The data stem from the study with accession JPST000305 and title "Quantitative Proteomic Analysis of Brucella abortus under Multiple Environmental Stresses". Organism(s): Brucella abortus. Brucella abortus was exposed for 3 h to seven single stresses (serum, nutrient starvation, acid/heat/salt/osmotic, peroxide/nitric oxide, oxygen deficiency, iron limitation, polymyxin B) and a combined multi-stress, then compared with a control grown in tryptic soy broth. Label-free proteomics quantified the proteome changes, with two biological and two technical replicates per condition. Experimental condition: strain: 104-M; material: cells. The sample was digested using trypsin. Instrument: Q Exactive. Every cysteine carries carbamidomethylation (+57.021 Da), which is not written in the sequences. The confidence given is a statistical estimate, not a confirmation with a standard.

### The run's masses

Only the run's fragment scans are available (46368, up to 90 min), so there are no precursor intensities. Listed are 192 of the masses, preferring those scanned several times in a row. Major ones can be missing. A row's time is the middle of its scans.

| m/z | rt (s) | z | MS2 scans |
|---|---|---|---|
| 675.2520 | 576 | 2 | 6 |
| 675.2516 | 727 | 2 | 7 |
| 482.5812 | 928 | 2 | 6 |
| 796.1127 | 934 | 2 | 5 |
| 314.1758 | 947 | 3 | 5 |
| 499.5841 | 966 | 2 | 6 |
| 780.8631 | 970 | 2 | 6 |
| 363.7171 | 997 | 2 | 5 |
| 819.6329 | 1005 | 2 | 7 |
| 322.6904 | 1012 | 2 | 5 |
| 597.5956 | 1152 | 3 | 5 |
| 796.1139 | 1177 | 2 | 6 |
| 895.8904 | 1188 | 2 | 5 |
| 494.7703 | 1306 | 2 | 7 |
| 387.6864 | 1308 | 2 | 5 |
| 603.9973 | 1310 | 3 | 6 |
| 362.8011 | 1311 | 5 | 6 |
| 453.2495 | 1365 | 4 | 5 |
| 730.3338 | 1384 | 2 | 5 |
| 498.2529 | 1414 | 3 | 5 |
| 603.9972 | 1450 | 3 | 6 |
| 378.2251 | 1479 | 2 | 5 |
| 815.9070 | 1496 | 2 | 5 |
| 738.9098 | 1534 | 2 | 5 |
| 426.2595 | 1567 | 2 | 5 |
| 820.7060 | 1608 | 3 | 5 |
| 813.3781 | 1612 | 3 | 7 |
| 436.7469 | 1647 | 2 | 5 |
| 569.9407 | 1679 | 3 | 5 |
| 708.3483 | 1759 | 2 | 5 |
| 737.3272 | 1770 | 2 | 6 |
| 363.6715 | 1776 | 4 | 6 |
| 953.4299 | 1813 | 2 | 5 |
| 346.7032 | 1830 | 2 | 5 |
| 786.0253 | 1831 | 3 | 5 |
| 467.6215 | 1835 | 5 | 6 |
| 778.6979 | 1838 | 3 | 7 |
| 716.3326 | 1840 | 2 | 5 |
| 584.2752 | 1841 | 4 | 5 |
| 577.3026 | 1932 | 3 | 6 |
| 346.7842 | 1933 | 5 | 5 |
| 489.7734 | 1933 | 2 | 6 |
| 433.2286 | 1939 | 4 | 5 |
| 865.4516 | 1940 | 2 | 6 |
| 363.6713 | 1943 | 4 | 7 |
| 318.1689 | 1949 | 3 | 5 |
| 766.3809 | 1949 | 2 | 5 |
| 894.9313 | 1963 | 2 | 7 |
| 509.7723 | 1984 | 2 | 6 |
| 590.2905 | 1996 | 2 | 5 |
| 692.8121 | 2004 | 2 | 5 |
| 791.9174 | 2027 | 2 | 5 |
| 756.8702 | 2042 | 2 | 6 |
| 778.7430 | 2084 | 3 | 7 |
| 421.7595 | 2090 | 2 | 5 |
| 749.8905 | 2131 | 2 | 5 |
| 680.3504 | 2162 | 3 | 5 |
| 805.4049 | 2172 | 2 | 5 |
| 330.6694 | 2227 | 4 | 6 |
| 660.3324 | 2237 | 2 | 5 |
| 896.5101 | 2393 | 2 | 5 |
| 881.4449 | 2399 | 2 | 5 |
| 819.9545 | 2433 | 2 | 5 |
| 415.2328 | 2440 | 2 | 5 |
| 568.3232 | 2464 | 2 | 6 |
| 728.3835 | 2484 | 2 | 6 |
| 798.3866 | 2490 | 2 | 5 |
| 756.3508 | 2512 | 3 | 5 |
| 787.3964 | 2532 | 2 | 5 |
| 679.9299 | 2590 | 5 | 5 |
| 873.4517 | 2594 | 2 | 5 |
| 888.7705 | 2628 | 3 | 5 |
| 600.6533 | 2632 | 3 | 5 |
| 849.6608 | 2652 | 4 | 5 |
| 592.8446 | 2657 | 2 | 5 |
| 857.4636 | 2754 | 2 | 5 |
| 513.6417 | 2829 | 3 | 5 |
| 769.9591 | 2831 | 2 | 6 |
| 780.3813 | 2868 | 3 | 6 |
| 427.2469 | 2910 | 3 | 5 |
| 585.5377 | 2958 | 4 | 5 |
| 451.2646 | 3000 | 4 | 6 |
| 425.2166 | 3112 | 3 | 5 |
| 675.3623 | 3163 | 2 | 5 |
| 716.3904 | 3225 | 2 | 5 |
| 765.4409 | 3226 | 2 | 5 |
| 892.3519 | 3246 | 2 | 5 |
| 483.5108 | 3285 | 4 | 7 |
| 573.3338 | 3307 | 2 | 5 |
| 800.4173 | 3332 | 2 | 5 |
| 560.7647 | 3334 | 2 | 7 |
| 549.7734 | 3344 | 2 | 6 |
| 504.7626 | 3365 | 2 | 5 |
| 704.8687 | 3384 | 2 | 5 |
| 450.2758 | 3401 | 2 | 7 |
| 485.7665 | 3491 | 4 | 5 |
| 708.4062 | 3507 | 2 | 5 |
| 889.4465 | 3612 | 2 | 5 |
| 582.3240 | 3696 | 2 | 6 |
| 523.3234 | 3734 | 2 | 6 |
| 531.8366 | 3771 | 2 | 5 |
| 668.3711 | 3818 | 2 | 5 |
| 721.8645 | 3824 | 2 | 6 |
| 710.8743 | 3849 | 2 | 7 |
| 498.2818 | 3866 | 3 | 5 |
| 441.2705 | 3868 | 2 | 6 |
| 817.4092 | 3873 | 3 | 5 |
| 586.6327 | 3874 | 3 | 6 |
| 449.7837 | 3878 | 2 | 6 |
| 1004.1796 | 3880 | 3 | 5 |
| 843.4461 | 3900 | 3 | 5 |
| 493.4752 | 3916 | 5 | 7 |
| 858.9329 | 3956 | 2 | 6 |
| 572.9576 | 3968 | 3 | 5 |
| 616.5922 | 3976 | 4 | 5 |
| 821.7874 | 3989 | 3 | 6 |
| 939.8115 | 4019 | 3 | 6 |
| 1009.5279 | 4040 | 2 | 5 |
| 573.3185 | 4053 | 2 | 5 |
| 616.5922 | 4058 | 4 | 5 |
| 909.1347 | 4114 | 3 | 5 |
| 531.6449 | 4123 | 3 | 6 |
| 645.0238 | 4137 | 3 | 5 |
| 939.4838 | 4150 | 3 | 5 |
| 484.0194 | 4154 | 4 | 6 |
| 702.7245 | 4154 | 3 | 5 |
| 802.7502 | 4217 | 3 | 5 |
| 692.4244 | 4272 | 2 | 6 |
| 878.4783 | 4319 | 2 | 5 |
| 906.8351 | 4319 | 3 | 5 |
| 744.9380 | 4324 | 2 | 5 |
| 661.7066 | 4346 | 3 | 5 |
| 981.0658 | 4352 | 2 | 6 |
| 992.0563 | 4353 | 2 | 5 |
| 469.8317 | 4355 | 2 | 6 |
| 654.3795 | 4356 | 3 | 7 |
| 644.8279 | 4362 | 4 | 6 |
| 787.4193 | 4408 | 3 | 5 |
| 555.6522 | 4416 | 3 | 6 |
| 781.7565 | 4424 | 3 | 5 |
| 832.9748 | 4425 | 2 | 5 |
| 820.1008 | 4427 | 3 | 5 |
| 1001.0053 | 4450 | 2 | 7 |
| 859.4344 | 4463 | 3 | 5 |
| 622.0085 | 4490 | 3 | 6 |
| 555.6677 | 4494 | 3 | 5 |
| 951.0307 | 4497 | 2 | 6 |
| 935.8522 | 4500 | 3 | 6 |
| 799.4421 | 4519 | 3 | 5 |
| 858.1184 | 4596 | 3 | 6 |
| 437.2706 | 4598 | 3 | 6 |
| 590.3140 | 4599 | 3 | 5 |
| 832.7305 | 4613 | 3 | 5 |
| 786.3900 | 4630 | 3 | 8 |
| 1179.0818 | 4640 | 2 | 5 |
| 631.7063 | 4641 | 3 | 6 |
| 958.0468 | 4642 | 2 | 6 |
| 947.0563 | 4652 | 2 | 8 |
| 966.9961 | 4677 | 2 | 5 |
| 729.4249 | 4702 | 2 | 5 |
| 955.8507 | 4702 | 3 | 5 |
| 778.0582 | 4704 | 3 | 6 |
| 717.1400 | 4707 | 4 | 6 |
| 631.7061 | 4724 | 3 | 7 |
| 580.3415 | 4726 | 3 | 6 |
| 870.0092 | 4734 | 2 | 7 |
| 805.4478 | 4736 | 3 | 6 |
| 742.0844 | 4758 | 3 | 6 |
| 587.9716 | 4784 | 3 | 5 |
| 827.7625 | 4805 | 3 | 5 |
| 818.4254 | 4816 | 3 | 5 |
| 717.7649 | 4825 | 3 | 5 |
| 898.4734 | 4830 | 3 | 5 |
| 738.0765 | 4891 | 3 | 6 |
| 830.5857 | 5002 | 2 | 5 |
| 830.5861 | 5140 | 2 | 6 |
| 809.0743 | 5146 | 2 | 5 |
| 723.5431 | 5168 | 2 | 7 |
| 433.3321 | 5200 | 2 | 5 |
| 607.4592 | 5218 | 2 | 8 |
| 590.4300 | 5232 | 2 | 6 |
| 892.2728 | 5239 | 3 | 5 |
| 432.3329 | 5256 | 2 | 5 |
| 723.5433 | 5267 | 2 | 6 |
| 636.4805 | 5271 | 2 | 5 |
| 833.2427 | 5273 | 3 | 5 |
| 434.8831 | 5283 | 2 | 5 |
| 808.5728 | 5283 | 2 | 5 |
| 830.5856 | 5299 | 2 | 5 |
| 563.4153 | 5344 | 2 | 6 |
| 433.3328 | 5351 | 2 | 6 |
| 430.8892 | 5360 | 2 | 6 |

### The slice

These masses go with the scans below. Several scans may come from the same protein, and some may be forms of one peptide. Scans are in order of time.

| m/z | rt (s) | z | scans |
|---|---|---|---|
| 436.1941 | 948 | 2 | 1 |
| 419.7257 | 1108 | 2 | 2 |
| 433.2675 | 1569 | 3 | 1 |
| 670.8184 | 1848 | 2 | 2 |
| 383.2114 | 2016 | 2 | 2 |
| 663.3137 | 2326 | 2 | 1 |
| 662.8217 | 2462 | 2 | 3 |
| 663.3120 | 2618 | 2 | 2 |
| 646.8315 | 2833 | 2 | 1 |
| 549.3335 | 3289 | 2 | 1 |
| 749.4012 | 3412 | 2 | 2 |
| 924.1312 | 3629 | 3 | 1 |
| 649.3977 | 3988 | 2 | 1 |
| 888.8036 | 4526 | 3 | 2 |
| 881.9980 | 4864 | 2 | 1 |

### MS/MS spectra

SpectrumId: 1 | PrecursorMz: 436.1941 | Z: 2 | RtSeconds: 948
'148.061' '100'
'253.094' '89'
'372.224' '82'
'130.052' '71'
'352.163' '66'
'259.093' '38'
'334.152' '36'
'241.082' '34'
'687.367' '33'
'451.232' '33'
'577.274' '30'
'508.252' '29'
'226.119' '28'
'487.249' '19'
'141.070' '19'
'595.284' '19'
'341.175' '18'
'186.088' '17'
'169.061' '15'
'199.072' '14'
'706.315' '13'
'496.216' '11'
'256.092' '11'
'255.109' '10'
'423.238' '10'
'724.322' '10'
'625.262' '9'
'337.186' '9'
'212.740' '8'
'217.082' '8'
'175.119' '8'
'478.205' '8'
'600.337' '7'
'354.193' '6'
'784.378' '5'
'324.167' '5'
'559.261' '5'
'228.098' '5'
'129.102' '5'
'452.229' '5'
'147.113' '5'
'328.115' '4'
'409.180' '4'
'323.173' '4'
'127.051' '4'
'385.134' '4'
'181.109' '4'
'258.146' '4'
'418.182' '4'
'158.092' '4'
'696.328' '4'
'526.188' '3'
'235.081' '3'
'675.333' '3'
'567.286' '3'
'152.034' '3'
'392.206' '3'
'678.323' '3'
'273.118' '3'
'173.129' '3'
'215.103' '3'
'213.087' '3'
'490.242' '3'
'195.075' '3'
Peptide candidates:
  HDVVGSEE, probability 99%
From: Small ribosomal subunit protein uS5 (rpsE, Q57CS5)
Peak labels:
ion	m/z
y1-H2O	130.052
y1	148.061
int. SE-H2O	199.072
int. DV	215.103
int. SE	217.082
b4(2+)	226.119
b2-H2O	235.081
b2	253.094
y2-H2O	259.093
a3	324.167
b3-H2O	334.152
b3	352.163
a4	423.238
b4	451.232
b5-H2O	490.242
b5	508.252
a6	567.286
b6-H2O	577.274
b6	595.284
a7	696.328
b7-H2O	706.315
b7	724.322
Probably co-isolated: ANSLDPQK (2+), giving y1 147.113, b2 186.088, b3 273.118, y3 372.224, y4 487.249, y5 600.337, y6 687.367

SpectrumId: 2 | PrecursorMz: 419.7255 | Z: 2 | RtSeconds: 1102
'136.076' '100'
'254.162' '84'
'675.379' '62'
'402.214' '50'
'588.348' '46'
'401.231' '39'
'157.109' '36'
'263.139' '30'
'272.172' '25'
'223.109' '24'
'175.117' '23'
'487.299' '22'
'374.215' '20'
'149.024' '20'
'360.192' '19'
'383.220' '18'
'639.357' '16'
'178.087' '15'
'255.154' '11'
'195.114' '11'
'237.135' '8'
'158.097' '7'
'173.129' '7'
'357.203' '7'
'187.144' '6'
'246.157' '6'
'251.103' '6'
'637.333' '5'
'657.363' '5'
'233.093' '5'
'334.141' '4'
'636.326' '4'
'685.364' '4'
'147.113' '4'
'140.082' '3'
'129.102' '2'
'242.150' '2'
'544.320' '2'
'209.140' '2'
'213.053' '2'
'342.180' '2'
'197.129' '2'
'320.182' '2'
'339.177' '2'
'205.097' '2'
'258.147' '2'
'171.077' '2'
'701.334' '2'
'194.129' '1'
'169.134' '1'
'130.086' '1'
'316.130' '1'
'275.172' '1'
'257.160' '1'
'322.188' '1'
Peptide candidates:
  YSTLQAR, probability 99%
From: Small ribosomal subunit protein uS5 (rpsE, Q57CS5)
Peak labels:
ion	m/z
Imm-Y	136.076
y1-H2O	157.109
y1	175.117
a2	223.109
b2-H2O	233.093
int. LQ	242.150
y2	246.157
b2	251.103
b3-H2O	334.141
y3	374.215
y4	487.299
y5	588.348
y6-H2O	657.363
y6	675.379

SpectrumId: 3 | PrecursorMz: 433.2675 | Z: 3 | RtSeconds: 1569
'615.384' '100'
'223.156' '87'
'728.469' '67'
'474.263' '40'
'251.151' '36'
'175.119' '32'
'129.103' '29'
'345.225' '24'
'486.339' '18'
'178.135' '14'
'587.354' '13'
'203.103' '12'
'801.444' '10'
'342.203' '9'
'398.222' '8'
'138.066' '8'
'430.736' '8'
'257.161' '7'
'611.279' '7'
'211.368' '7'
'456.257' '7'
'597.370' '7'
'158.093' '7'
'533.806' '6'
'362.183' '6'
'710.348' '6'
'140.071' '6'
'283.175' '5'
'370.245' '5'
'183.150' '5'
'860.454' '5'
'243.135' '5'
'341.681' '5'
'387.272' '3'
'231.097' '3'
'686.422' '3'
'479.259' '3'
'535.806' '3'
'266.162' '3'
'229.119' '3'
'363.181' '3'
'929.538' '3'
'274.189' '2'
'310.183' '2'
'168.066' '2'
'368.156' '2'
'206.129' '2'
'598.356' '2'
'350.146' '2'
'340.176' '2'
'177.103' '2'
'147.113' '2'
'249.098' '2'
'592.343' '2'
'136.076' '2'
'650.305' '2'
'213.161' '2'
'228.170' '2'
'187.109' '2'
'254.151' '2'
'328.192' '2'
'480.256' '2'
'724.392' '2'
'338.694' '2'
Peptide candidates:
  ALVALSDGLALVR, probability 90%
From: Conserved domain protein (BruAb1_0396, Q57EZ1)
Peak labels:
ion	m/z
y1-NH3	158.093
y1	175.119
y2-NH3	257.161
y2	274.189
y3-NH3	370.245
y3	387.272
Probably co-isolated: TEHKDVLEGIR (3+), giving b2 231.097, y3 345.225, b3 368.156, y5 587.354, b5 611.279, y6 686.422, b6 710.348, y7 801.444, y8 929.538

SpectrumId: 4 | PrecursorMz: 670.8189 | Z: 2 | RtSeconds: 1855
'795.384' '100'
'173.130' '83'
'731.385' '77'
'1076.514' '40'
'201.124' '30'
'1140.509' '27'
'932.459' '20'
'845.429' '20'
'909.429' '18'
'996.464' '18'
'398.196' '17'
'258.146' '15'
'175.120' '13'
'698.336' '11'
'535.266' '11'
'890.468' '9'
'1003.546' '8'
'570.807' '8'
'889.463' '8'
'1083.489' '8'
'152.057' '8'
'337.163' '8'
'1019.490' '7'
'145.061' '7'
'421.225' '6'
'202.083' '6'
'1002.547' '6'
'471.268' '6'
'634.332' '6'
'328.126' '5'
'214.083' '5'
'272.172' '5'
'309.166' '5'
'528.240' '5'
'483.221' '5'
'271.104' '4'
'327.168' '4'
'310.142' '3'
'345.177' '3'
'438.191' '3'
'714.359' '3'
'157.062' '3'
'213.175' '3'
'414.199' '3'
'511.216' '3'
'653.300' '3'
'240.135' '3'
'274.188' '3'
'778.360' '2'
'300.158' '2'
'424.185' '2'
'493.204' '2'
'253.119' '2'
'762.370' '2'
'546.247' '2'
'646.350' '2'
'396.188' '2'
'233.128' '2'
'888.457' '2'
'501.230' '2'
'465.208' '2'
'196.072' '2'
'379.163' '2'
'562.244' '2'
Peptide candidates:
  SLGSSNPYNM(ox)VR, probability 99%
From: Small ribosomal subunit protein uS5 (rpsE, Q57CS5)
Peak labels:
ion	m/z
int. GS	145.061
a2	173.130
y1	175.120
b2	201.124
int. SN	202.083
b3-H2O	240.135
b3	258.146
y2	274.188
b4-H2O	327.168
b4	345.177
y6(2+)	398.196
b5-H2O	414.199
y3	421.225
y4-CH4SO	471.268
b6-H2O	528.240
y4	535.266
b6	546.247
y10-NH3(2+)	562.244
y5-CH4SO	634.332
y5	698.336
y6-CH4SO	731.385
y6-NH3	778.360
y6	795.384
y7-CH4SO	845.429
y7	909.429
y8-CH4SO	932.459
y8	996.464
y9-CH4SO	1019.490
y10-CH4SO	1076.514
y9	1083.489
y10	1140.509

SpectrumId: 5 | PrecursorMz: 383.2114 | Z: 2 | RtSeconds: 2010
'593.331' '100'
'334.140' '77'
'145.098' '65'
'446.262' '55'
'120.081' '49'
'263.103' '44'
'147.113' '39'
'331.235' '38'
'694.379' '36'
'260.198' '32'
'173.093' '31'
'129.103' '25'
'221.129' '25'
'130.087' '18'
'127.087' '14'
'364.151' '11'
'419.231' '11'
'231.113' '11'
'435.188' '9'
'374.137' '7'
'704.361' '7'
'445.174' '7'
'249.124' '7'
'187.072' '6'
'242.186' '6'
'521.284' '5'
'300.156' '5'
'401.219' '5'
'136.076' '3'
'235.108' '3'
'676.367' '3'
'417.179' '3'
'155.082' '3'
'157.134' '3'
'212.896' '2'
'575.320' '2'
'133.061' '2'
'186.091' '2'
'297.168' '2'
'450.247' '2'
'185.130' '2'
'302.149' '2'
Peptide candidates:
  ATFDALK, probability 99%
From: Small ribosomal subunit protein uS5 (rpsE, Q57CS5)
Peak labels:
ion	m/z
Imm-F	120.081
y1-H2O	129.103
y1-NH3	130.087
a2	145.098
y1	147.113
b2-H2O	155.082
int. AL-CO	157.134
b2	173.093
int. AL	185.130
int. DA	187.072
int. TF-CO	221.129
int. TF-H2O	231.113
int. FD-CO	235.108
y2-H2O	242.186
int. TF	249.124
y2	260.198
int. FD	263.103
y5(2+)	297.168
int. DAL	300.156
b3-H2O	302.149
y3	331.235
int. FDA	334.140
int. TFD	364.151
b4-H2O	417.179
b4	435.188
y4	446.262
y5-H2O	575.320
y5	593.331
y6-H2O	676.367
y6	694.379

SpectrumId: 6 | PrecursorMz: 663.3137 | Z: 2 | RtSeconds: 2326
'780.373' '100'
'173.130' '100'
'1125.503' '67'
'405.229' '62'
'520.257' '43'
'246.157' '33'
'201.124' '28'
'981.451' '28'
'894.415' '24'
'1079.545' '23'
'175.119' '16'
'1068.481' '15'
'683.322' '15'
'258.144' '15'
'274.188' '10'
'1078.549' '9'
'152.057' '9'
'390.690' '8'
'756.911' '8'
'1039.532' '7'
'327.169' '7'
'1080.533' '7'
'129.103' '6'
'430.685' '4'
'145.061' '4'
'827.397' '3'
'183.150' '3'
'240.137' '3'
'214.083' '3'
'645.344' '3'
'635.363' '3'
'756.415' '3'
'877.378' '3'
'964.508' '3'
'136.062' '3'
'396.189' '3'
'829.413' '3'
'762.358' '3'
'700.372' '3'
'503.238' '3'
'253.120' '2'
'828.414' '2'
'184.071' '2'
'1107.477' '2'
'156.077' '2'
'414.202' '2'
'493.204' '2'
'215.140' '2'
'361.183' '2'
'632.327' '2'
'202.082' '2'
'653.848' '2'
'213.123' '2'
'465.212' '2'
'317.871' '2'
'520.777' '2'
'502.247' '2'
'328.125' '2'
Against scan 4, this peptide measures about 15.01 Da lighter. Shared peaks include scan 4's b2, b3, y1 and y2. Moved by the same mass, divided by the ion's charge: scan 4's y4 to 520.257, y5 to 683.322, y6 to 780.373, y6(2+) to 390.690, y7 to 894.415.
Peptide candidates:
  SLGSSNPYN(deam)MVR, probability 99%
From: Small ribosomal subunit protein uS5 (rpsE, Q57CS5)
Peak labels:
ion	m/z
int. GS	145.061
a2	173.130
y1	175.119
int. SN-H2O	184.071
b2	201.124
int. SN	202.082
b3-H2O	240.137
b3	258.144
y2	274.188
b4-H2O	327.169
y6(2+)	390.690
y3	405.229
b5-H2O	414.202
y4-H2O	502.247
y4	520.257
y5	683.322
y6	780.373
y7	894.415
y8	981.451
y9	1068.481
y10	1125.503

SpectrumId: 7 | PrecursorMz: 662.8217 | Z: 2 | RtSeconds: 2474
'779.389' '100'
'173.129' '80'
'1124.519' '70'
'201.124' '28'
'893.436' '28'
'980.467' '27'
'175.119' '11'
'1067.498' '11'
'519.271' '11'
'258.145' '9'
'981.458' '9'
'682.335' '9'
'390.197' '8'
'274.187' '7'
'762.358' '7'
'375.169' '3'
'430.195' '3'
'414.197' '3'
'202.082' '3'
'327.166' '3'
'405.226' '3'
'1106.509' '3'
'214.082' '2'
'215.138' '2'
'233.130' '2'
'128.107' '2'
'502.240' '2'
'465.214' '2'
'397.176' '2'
Relative to scan 6, this peptide measures about 0.98 Da lighter. Recurring here: scan 6's b2, b3, y1, y2 and y3. Shifted by that mass, divided by the ion's charge: scan 6's y4 to 519.271, y5 to 682.335, y6 to 779.389, y6(2+) to 390.197, y7 to 893.436.
Peptide candidates:
  SLGSSNPYNMVR, probability 99%
From: Small ribosomal subunit protein uS5 (rpsE, Q57CS5)
Peak labels:
ion	m/z
a2	173.129
y1	175.119
b2	201.124
int. SN	202.082
b3	258.145
y2	274.187
b4-H2O	327.166
int. NPY	375.169
y6(2+)	390.197
y3	405.226
b5-H2O	414.197
y4-NH3	502.240
y4	519.271
y5	682.335
y6-NH3	762.358
y6	779.389
y7	893.436
y8	980.467
y9	1067.498
y10-H2O	1106.509
y10	1124.519

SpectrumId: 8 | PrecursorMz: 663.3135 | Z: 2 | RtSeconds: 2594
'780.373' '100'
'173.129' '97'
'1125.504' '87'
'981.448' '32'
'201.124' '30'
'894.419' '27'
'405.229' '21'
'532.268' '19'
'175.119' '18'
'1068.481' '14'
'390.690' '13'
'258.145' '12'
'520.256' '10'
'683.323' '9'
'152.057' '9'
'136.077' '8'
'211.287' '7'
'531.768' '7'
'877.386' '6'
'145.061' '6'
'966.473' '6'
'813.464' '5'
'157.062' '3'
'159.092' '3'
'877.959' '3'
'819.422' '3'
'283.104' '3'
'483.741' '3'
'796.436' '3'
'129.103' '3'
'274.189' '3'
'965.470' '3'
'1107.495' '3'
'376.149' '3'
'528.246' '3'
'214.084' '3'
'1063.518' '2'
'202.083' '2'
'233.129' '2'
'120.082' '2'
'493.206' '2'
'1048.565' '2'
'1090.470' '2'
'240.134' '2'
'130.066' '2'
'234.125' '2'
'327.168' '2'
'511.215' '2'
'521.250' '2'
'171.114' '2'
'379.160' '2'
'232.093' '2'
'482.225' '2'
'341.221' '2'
The same precursor as scan 6, but 4 min later. The peaks in common include scan 6's y4, y5, y6, y6(2+), y7, y8, y9 and y10.
Peptide candidates:
  SLGSSNPYN(deam)MVR, probability 99%
From: Small ribosomal subunit protein uS5 (rpsE, Q57CS5)
Peak labels:
ion	m/z
Imm-Y	136.077
int. GS	145.061
int. LG	171.114
a2	173.129
y1	175.119
b2	201.124
int. SN	202.083
int. GSS-H2O	214.084
int. GSS	232.093
b3-H2O	240.134
b3	258.145
y2	274.189
b4-H2O	327.168
int. PYN(deam)	376.149
y6(2+)	390.690
y3	405.229
y8-H2O(2+)	482.225
y4	520.256
b6-H2O	528.246
y5	683.323
y6	780.373
y7-NH3	877.386
y7	894.419
y8	981.448
y9	1068.481
y10-H2O	1107.495
y10	1125.504

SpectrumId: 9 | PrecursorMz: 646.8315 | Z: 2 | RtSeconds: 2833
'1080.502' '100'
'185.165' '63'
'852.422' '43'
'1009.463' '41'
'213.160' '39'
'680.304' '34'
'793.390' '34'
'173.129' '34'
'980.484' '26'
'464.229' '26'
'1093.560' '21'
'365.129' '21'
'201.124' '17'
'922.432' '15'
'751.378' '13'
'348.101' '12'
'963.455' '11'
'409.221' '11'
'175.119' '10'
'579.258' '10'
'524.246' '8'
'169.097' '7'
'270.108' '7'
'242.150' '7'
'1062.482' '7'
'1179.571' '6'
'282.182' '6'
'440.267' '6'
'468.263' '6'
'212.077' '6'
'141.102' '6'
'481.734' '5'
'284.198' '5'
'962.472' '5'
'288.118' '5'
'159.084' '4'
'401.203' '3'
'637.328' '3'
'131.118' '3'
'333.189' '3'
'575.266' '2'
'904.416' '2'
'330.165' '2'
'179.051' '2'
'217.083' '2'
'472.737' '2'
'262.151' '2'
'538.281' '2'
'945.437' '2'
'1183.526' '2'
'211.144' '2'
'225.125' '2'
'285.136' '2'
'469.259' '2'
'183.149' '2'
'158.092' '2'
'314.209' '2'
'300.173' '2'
Peptide candidates:
  LVASEITDMASR, probability 99%
From: Conserved domain protein (BruAb1_0396, Q57EZ1)
Peak labels:
ion	m/z
y1-NH3	158.092
y1	175.119
a2	185.165
b2	213.160
int. SE	217.083
y2	262.151
int. ASE-H2O	270.108
b3	284.198
int. ASE	288.118
int. SEI	330.165
y3	333.189
int. ASEI	401.203
y4	464.229
y5	579.258
y6	680.304
y7	793.390
y8-H2O	904.416
y8	922.432
y9	1009.463
y10-H2O	1062.482
y10	1080.502
y11	1179.571

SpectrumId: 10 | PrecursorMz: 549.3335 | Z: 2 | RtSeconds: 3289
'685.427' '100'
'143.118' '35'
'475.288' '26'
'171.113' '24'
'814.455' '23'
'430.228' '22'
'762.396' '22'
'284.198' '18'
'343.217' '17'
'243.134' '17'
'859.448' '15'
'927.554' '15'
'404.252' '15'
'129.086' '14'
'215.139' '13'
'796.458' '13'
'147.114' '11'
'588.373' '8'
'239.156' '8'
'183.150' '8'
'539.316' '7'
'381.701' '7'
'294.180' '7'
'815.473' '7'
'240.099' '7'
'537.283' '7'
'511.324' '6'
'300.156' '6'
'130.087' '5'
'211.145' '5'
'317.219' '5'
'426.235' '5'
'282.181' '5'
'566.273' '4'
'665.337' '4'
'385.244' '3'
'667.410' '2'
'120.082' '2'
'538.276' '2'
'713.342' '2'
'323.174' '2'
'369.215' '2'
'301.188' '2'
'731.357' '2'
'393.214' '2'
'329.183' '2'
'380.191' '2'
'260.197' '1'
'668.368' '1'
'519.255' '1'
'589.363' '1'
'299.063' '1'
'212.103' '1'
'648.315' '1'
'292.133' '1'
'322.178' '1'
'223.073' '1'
Peptide candidates:
  GLLEPIASGLK, probability 99%
From: Conserved domain protein (BruAb1_0396, Q57EZ1)
Peak labels:
ion	m/z
y1-NH3	130.087
a2	143.118
y1	147.114
b2	171.113
int. PI-CO	183.150
int. PI	211.145
int. LE-CO	215.139
int. LE	243.134
y2	260.197
int. PIA	282.181
b3	284.198
y3	317.219
int. IASG	329.183
y7(2+)	343.217
int. PIAS	369.215
y4	404.252
int. PIASG	426.235
y5	475.288
int. PIASGL	539.316
y6	588.373
y7-H2O	667.410
y7	685.427
y8-H2O	796.458
y9	927.554

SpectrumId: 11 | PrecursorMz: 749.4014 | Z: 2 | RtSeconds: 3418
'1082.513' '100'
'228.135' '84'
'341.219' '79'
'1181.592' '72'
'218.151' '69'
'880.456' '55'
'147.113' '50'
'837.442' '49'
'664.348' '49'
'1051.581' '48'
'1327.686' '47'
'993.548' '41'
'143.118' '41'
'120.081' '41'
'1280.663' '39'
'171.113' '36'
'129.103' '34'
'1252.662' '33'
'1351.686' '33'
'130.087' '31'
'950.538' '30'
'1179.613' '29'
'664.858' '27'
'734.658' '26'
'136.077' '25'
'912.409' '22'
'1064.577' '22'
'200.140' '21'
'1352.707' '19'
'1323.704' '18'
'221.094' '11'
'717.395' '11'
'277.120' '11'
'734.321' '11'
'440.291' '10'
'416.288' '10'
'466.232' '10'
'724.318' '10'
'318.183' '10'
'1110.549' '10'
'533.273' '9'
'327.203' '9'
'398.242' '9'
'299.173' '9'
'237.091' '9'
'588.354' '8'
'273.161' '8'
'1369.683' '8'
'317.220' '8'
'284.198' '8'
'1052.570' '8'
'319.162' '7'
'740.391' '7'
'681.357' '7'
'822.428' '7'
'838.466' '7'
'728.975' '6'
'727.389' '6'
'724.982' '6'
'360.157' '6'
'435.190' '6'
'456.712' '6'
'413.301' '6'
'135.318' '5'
Peptide candidates:
  AVFETLGVQDVVAK + a sodium ion in place of a proton (+21.982 Da) (site open), probability 90%
From: Small ribosomal subunit protein uS5 (rpsE, Q57CS5)
Peak labels:
ion	m/z
Imm-F	120.081
y1-H2O	129.103
y1-NH3	130.087
a2	143.118
y1	147.113
b2	171.113
y2-H2O	200.140
y2	218.151
int. VQ	228.135
int. FE	277.120
y3	317.220
b3	318.183
int. LGVQ	398.242
y4	416.288
y12(2+)	664.348
y6	681.357
precursor-H2O(2+)	740.391
y8	837.442
y9	950.538
y10	1051.581
b10	1082.513
b11	1181.592
a12	1252.662
b12	1280.663
a13	1323.704
y12	1327.686
b13	1351.686

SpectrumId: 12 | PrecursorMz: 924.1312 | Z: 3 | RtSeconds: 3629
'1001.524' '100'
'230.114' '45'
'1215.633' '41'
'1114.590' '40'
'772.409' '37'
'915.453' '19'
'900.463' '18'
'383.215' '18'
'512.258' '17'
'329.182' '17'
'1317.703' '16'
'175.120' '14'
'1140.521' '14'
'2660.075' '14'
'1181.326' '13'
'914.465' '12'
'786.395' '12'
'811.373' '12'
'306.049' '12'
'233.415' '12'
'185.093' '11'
Peptide candidates:
  SAAVLKDDNPEEANTTITQFIEAHR, probability 90%
From: Conserved domain protein (BruAb1_0396, Q57EZ1)
Peak labels:
ion	m/z
y1	175.120
b3	230.114
b4	329.182
y3	383.215
y4	512.258
y6	772.409
y7	900.463
b9	914.465
y8	1001.524
y9	1114.590
y10	1215.633

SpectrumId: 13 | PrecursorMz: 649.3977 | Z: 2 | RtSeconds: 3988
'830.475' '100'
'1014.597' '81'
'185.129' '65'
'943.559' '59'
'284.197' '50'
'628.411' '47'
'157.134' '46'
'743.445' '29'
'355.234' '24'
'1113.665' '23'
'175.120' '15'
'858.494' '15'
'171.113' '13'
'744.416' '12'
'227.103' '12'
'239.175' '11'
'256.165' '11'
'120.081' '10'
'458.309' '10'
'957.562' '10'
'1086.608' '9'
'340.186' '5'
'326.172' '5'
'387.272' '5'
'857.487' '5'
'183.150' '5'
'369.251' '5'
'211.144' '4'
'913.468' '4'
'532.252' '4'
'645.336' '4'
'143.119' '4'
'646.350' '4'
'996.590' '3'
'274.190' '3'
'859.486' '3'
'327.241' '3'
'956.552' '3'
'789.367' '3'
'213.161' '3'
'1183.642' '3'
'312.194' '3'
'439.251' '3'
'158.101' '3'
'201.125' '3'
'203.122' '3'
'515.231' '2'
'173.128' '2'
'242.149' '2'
Same neutral mass as scan 3, at another charge, but 40 min later. The peaks in common include that scan's y1, y2 and y3.
Peptide candidates:
  ALVALSDGLALVR, probability 99%
From: Conserved domain protein (BruAb1_0396, Q57EZ1)
Peak labels:
ion	m/z
int. VA-CO	143.119
a2	157.134
int. VA	171.113
int. LS-CO	173.128
y1	175.120
b2	185.129
int. LS	201.125
int. LV	213.161
int. GLA	242.149
y2	274.190
b3	284.197
a4	327.241
b4	355.234
y3	387.272
y4	458.309
y6	628.411
y7	743.445
y8	830.475
y9	943.559
y10-H2O	996.590
y10	1014.597
y11	1113.665

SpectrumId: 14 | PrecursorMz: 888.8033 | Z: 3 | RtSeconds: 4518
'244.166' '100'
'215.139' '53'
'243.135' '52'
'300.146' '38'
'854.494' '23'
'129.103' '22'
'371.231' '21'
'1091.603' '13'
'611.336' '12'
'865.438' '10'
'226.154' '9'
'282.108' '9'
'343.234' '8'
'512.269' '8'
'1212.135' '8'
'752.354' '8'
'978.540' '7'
Peptide candidates:
  LEGVQDTLLHFLNSDQPDSVLVPK, probability 60%
  other, probability 40%
From: Conserved domain protein (BruAb1_0396, Q57EZ1), if the peptide is right
Peak labels:
ion	m/z
y1-H2O	129.103
a2	215.139
y2-H2O	226.154
b2	243.135
y2	244.166
y3	343.234
int. PDSVL	512.269
int. PDSVLV	611.336
y8	854.494

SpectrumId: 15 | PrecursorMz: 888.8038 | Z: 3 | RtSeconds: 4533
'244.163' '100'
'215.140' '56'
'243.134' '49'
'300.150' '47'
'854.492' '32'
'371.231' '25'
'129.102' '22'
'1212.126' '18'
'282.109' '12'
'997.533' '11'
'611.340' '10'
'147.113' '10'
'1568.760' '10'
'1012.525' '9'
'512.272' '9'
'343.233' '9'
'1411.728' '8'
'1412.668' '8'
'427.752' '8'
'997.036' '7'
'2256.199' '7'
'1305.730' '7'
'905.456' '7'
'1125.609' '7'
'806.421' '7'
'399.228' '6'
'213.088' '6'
Peptide candidates:
  LEGVQDTLLHFLNSDQPDSVLVPK, probability 90%
From: Conserved domain protein (BruAb1_0396, Q57EZ1)
Peak labels:
ion	m/z
y1-H2O	129.102
y1	147.113
int. PD	213.088
a2	215.140
b2	243.134
y2	244.163
b3	300.150
y3	343.233
a4	371.231
b4	399.228
y8(2+)	427.752
int. PDSVL	512.272
int. PDSVLV	611.340
y8	854.492
y13	1411.728

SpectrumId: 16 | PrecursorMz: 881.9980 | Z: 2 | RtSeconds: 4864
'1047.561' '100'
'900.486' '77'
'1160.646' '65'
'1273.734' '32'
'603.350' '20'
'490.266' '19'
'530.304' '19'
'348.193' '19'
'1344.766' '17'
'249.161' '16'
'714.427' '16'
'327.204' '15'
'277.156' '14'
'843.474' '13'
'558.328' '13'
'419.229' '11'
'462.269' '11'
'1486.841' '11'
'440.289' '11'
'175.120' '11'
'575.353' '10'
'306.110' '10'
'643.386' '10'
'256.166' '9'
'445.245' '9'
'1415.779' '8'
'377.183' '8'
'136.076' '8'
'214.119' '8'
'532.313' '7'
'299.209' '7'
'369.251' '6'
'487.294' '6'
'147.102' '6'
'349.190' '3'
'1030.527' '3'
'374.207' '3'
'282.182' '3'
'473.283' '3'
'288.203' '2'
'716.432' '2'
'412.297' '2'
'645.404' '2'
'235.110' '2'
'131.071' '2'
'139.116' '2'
Peptide candidates:
  LYAAALLFGEALGNALR, probability 99%
From: Conserved domain protein (BruAb1_0396, Q57EZ1)
Peak labels:
ion	m/z
Imm-Y	136.076
y1	175.120
int. AAA	214.119
int. YA	235.110
a2	249.161
int. AAL	256.166
b2	277.156
y2	288.203
int. AAAL	327.204
b3	348.193
int. AALL	369.251
int. YAAA	377.183
b4	419.229
a5	462.269
y4	473.283
b5	490.266
y5	530.304
a6	575.353
b6	603.350
y6	643.386
y7	714.427
b7	716.432
y8	843.474
y9	900.486
y10-NH3	1030.527
y10	1047.561
y11	1160.646
y12	1273.734
y13	1344.766
y15	1486.841

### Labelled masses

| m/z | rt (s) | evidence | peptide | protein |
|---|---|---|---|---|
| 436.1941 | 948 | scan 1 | HDVVGSEE | rpsE |
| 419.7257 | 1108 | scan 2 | YSTLQAR | rpsE |
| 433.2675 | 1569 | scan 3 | ALVALSDGLALVR | Conserved domain protein (Q57EZ1) |
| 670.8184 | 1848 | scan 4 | SLGSSNPYNM(ox)VR | rpsE |
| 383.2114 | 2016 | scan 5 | ATFDALK | rpsE |
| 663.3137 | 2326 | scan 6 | SLGSSNPYN(deam)MVR | rpsE |
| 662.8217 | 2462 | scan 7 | SLGSSNPYNMVR | rpsE |
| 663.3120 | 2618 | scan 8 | SLGSSNPYN(deam)MVR | rpsE |
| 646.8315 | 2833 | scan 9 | LVASEITDMASR | Conserved domain protein (Q57EZ1) |
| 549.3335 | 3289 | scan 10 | GLLEPIASGLK | Conserved domain protein (Q57EZ1) |
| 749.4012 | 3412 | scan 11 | AVFETLGVQDVVAK + a sodium ion in place of a proton (+21.982 Da) (site open) | rpsE |
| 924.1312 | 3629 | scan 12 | SAAVLKDDNPEEANTTITQFIEAHR | Conserved domain protein (Q57EZ1) |
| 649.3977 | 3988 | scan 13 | ALVALSDGLALVR | Conserved domain protein (Q57EZ1) |
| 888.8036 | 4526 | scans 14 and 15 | LEGVQDTLLHFLNSDQPDSVLVPK | Conserved domain protein (Q57EZ1) |
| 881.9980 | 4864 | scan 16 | LYAAALLFGEALGNALR | Conserved domain protein (Q57EZ1) |

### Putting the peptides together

- Scans 1, 2, 4, 5, 6, 7, 8 and 11: 5 peptides of Small ribosomal subunit protein uS5 (rpsE, Q57CS5). These scans cover residues 123-155, 171-177 and 179-186 of its 186 residues.
- Scans 3, 9, 10, 12, 13, 15 and 16: 6 peptides of Conserved domain protein (BruAb1_0396, Q57EZ1). These scans cover residues 169-179, 181-218, 229-240, 248-264 and 314-337 of its 347 residues. Scan 14 may belong here too.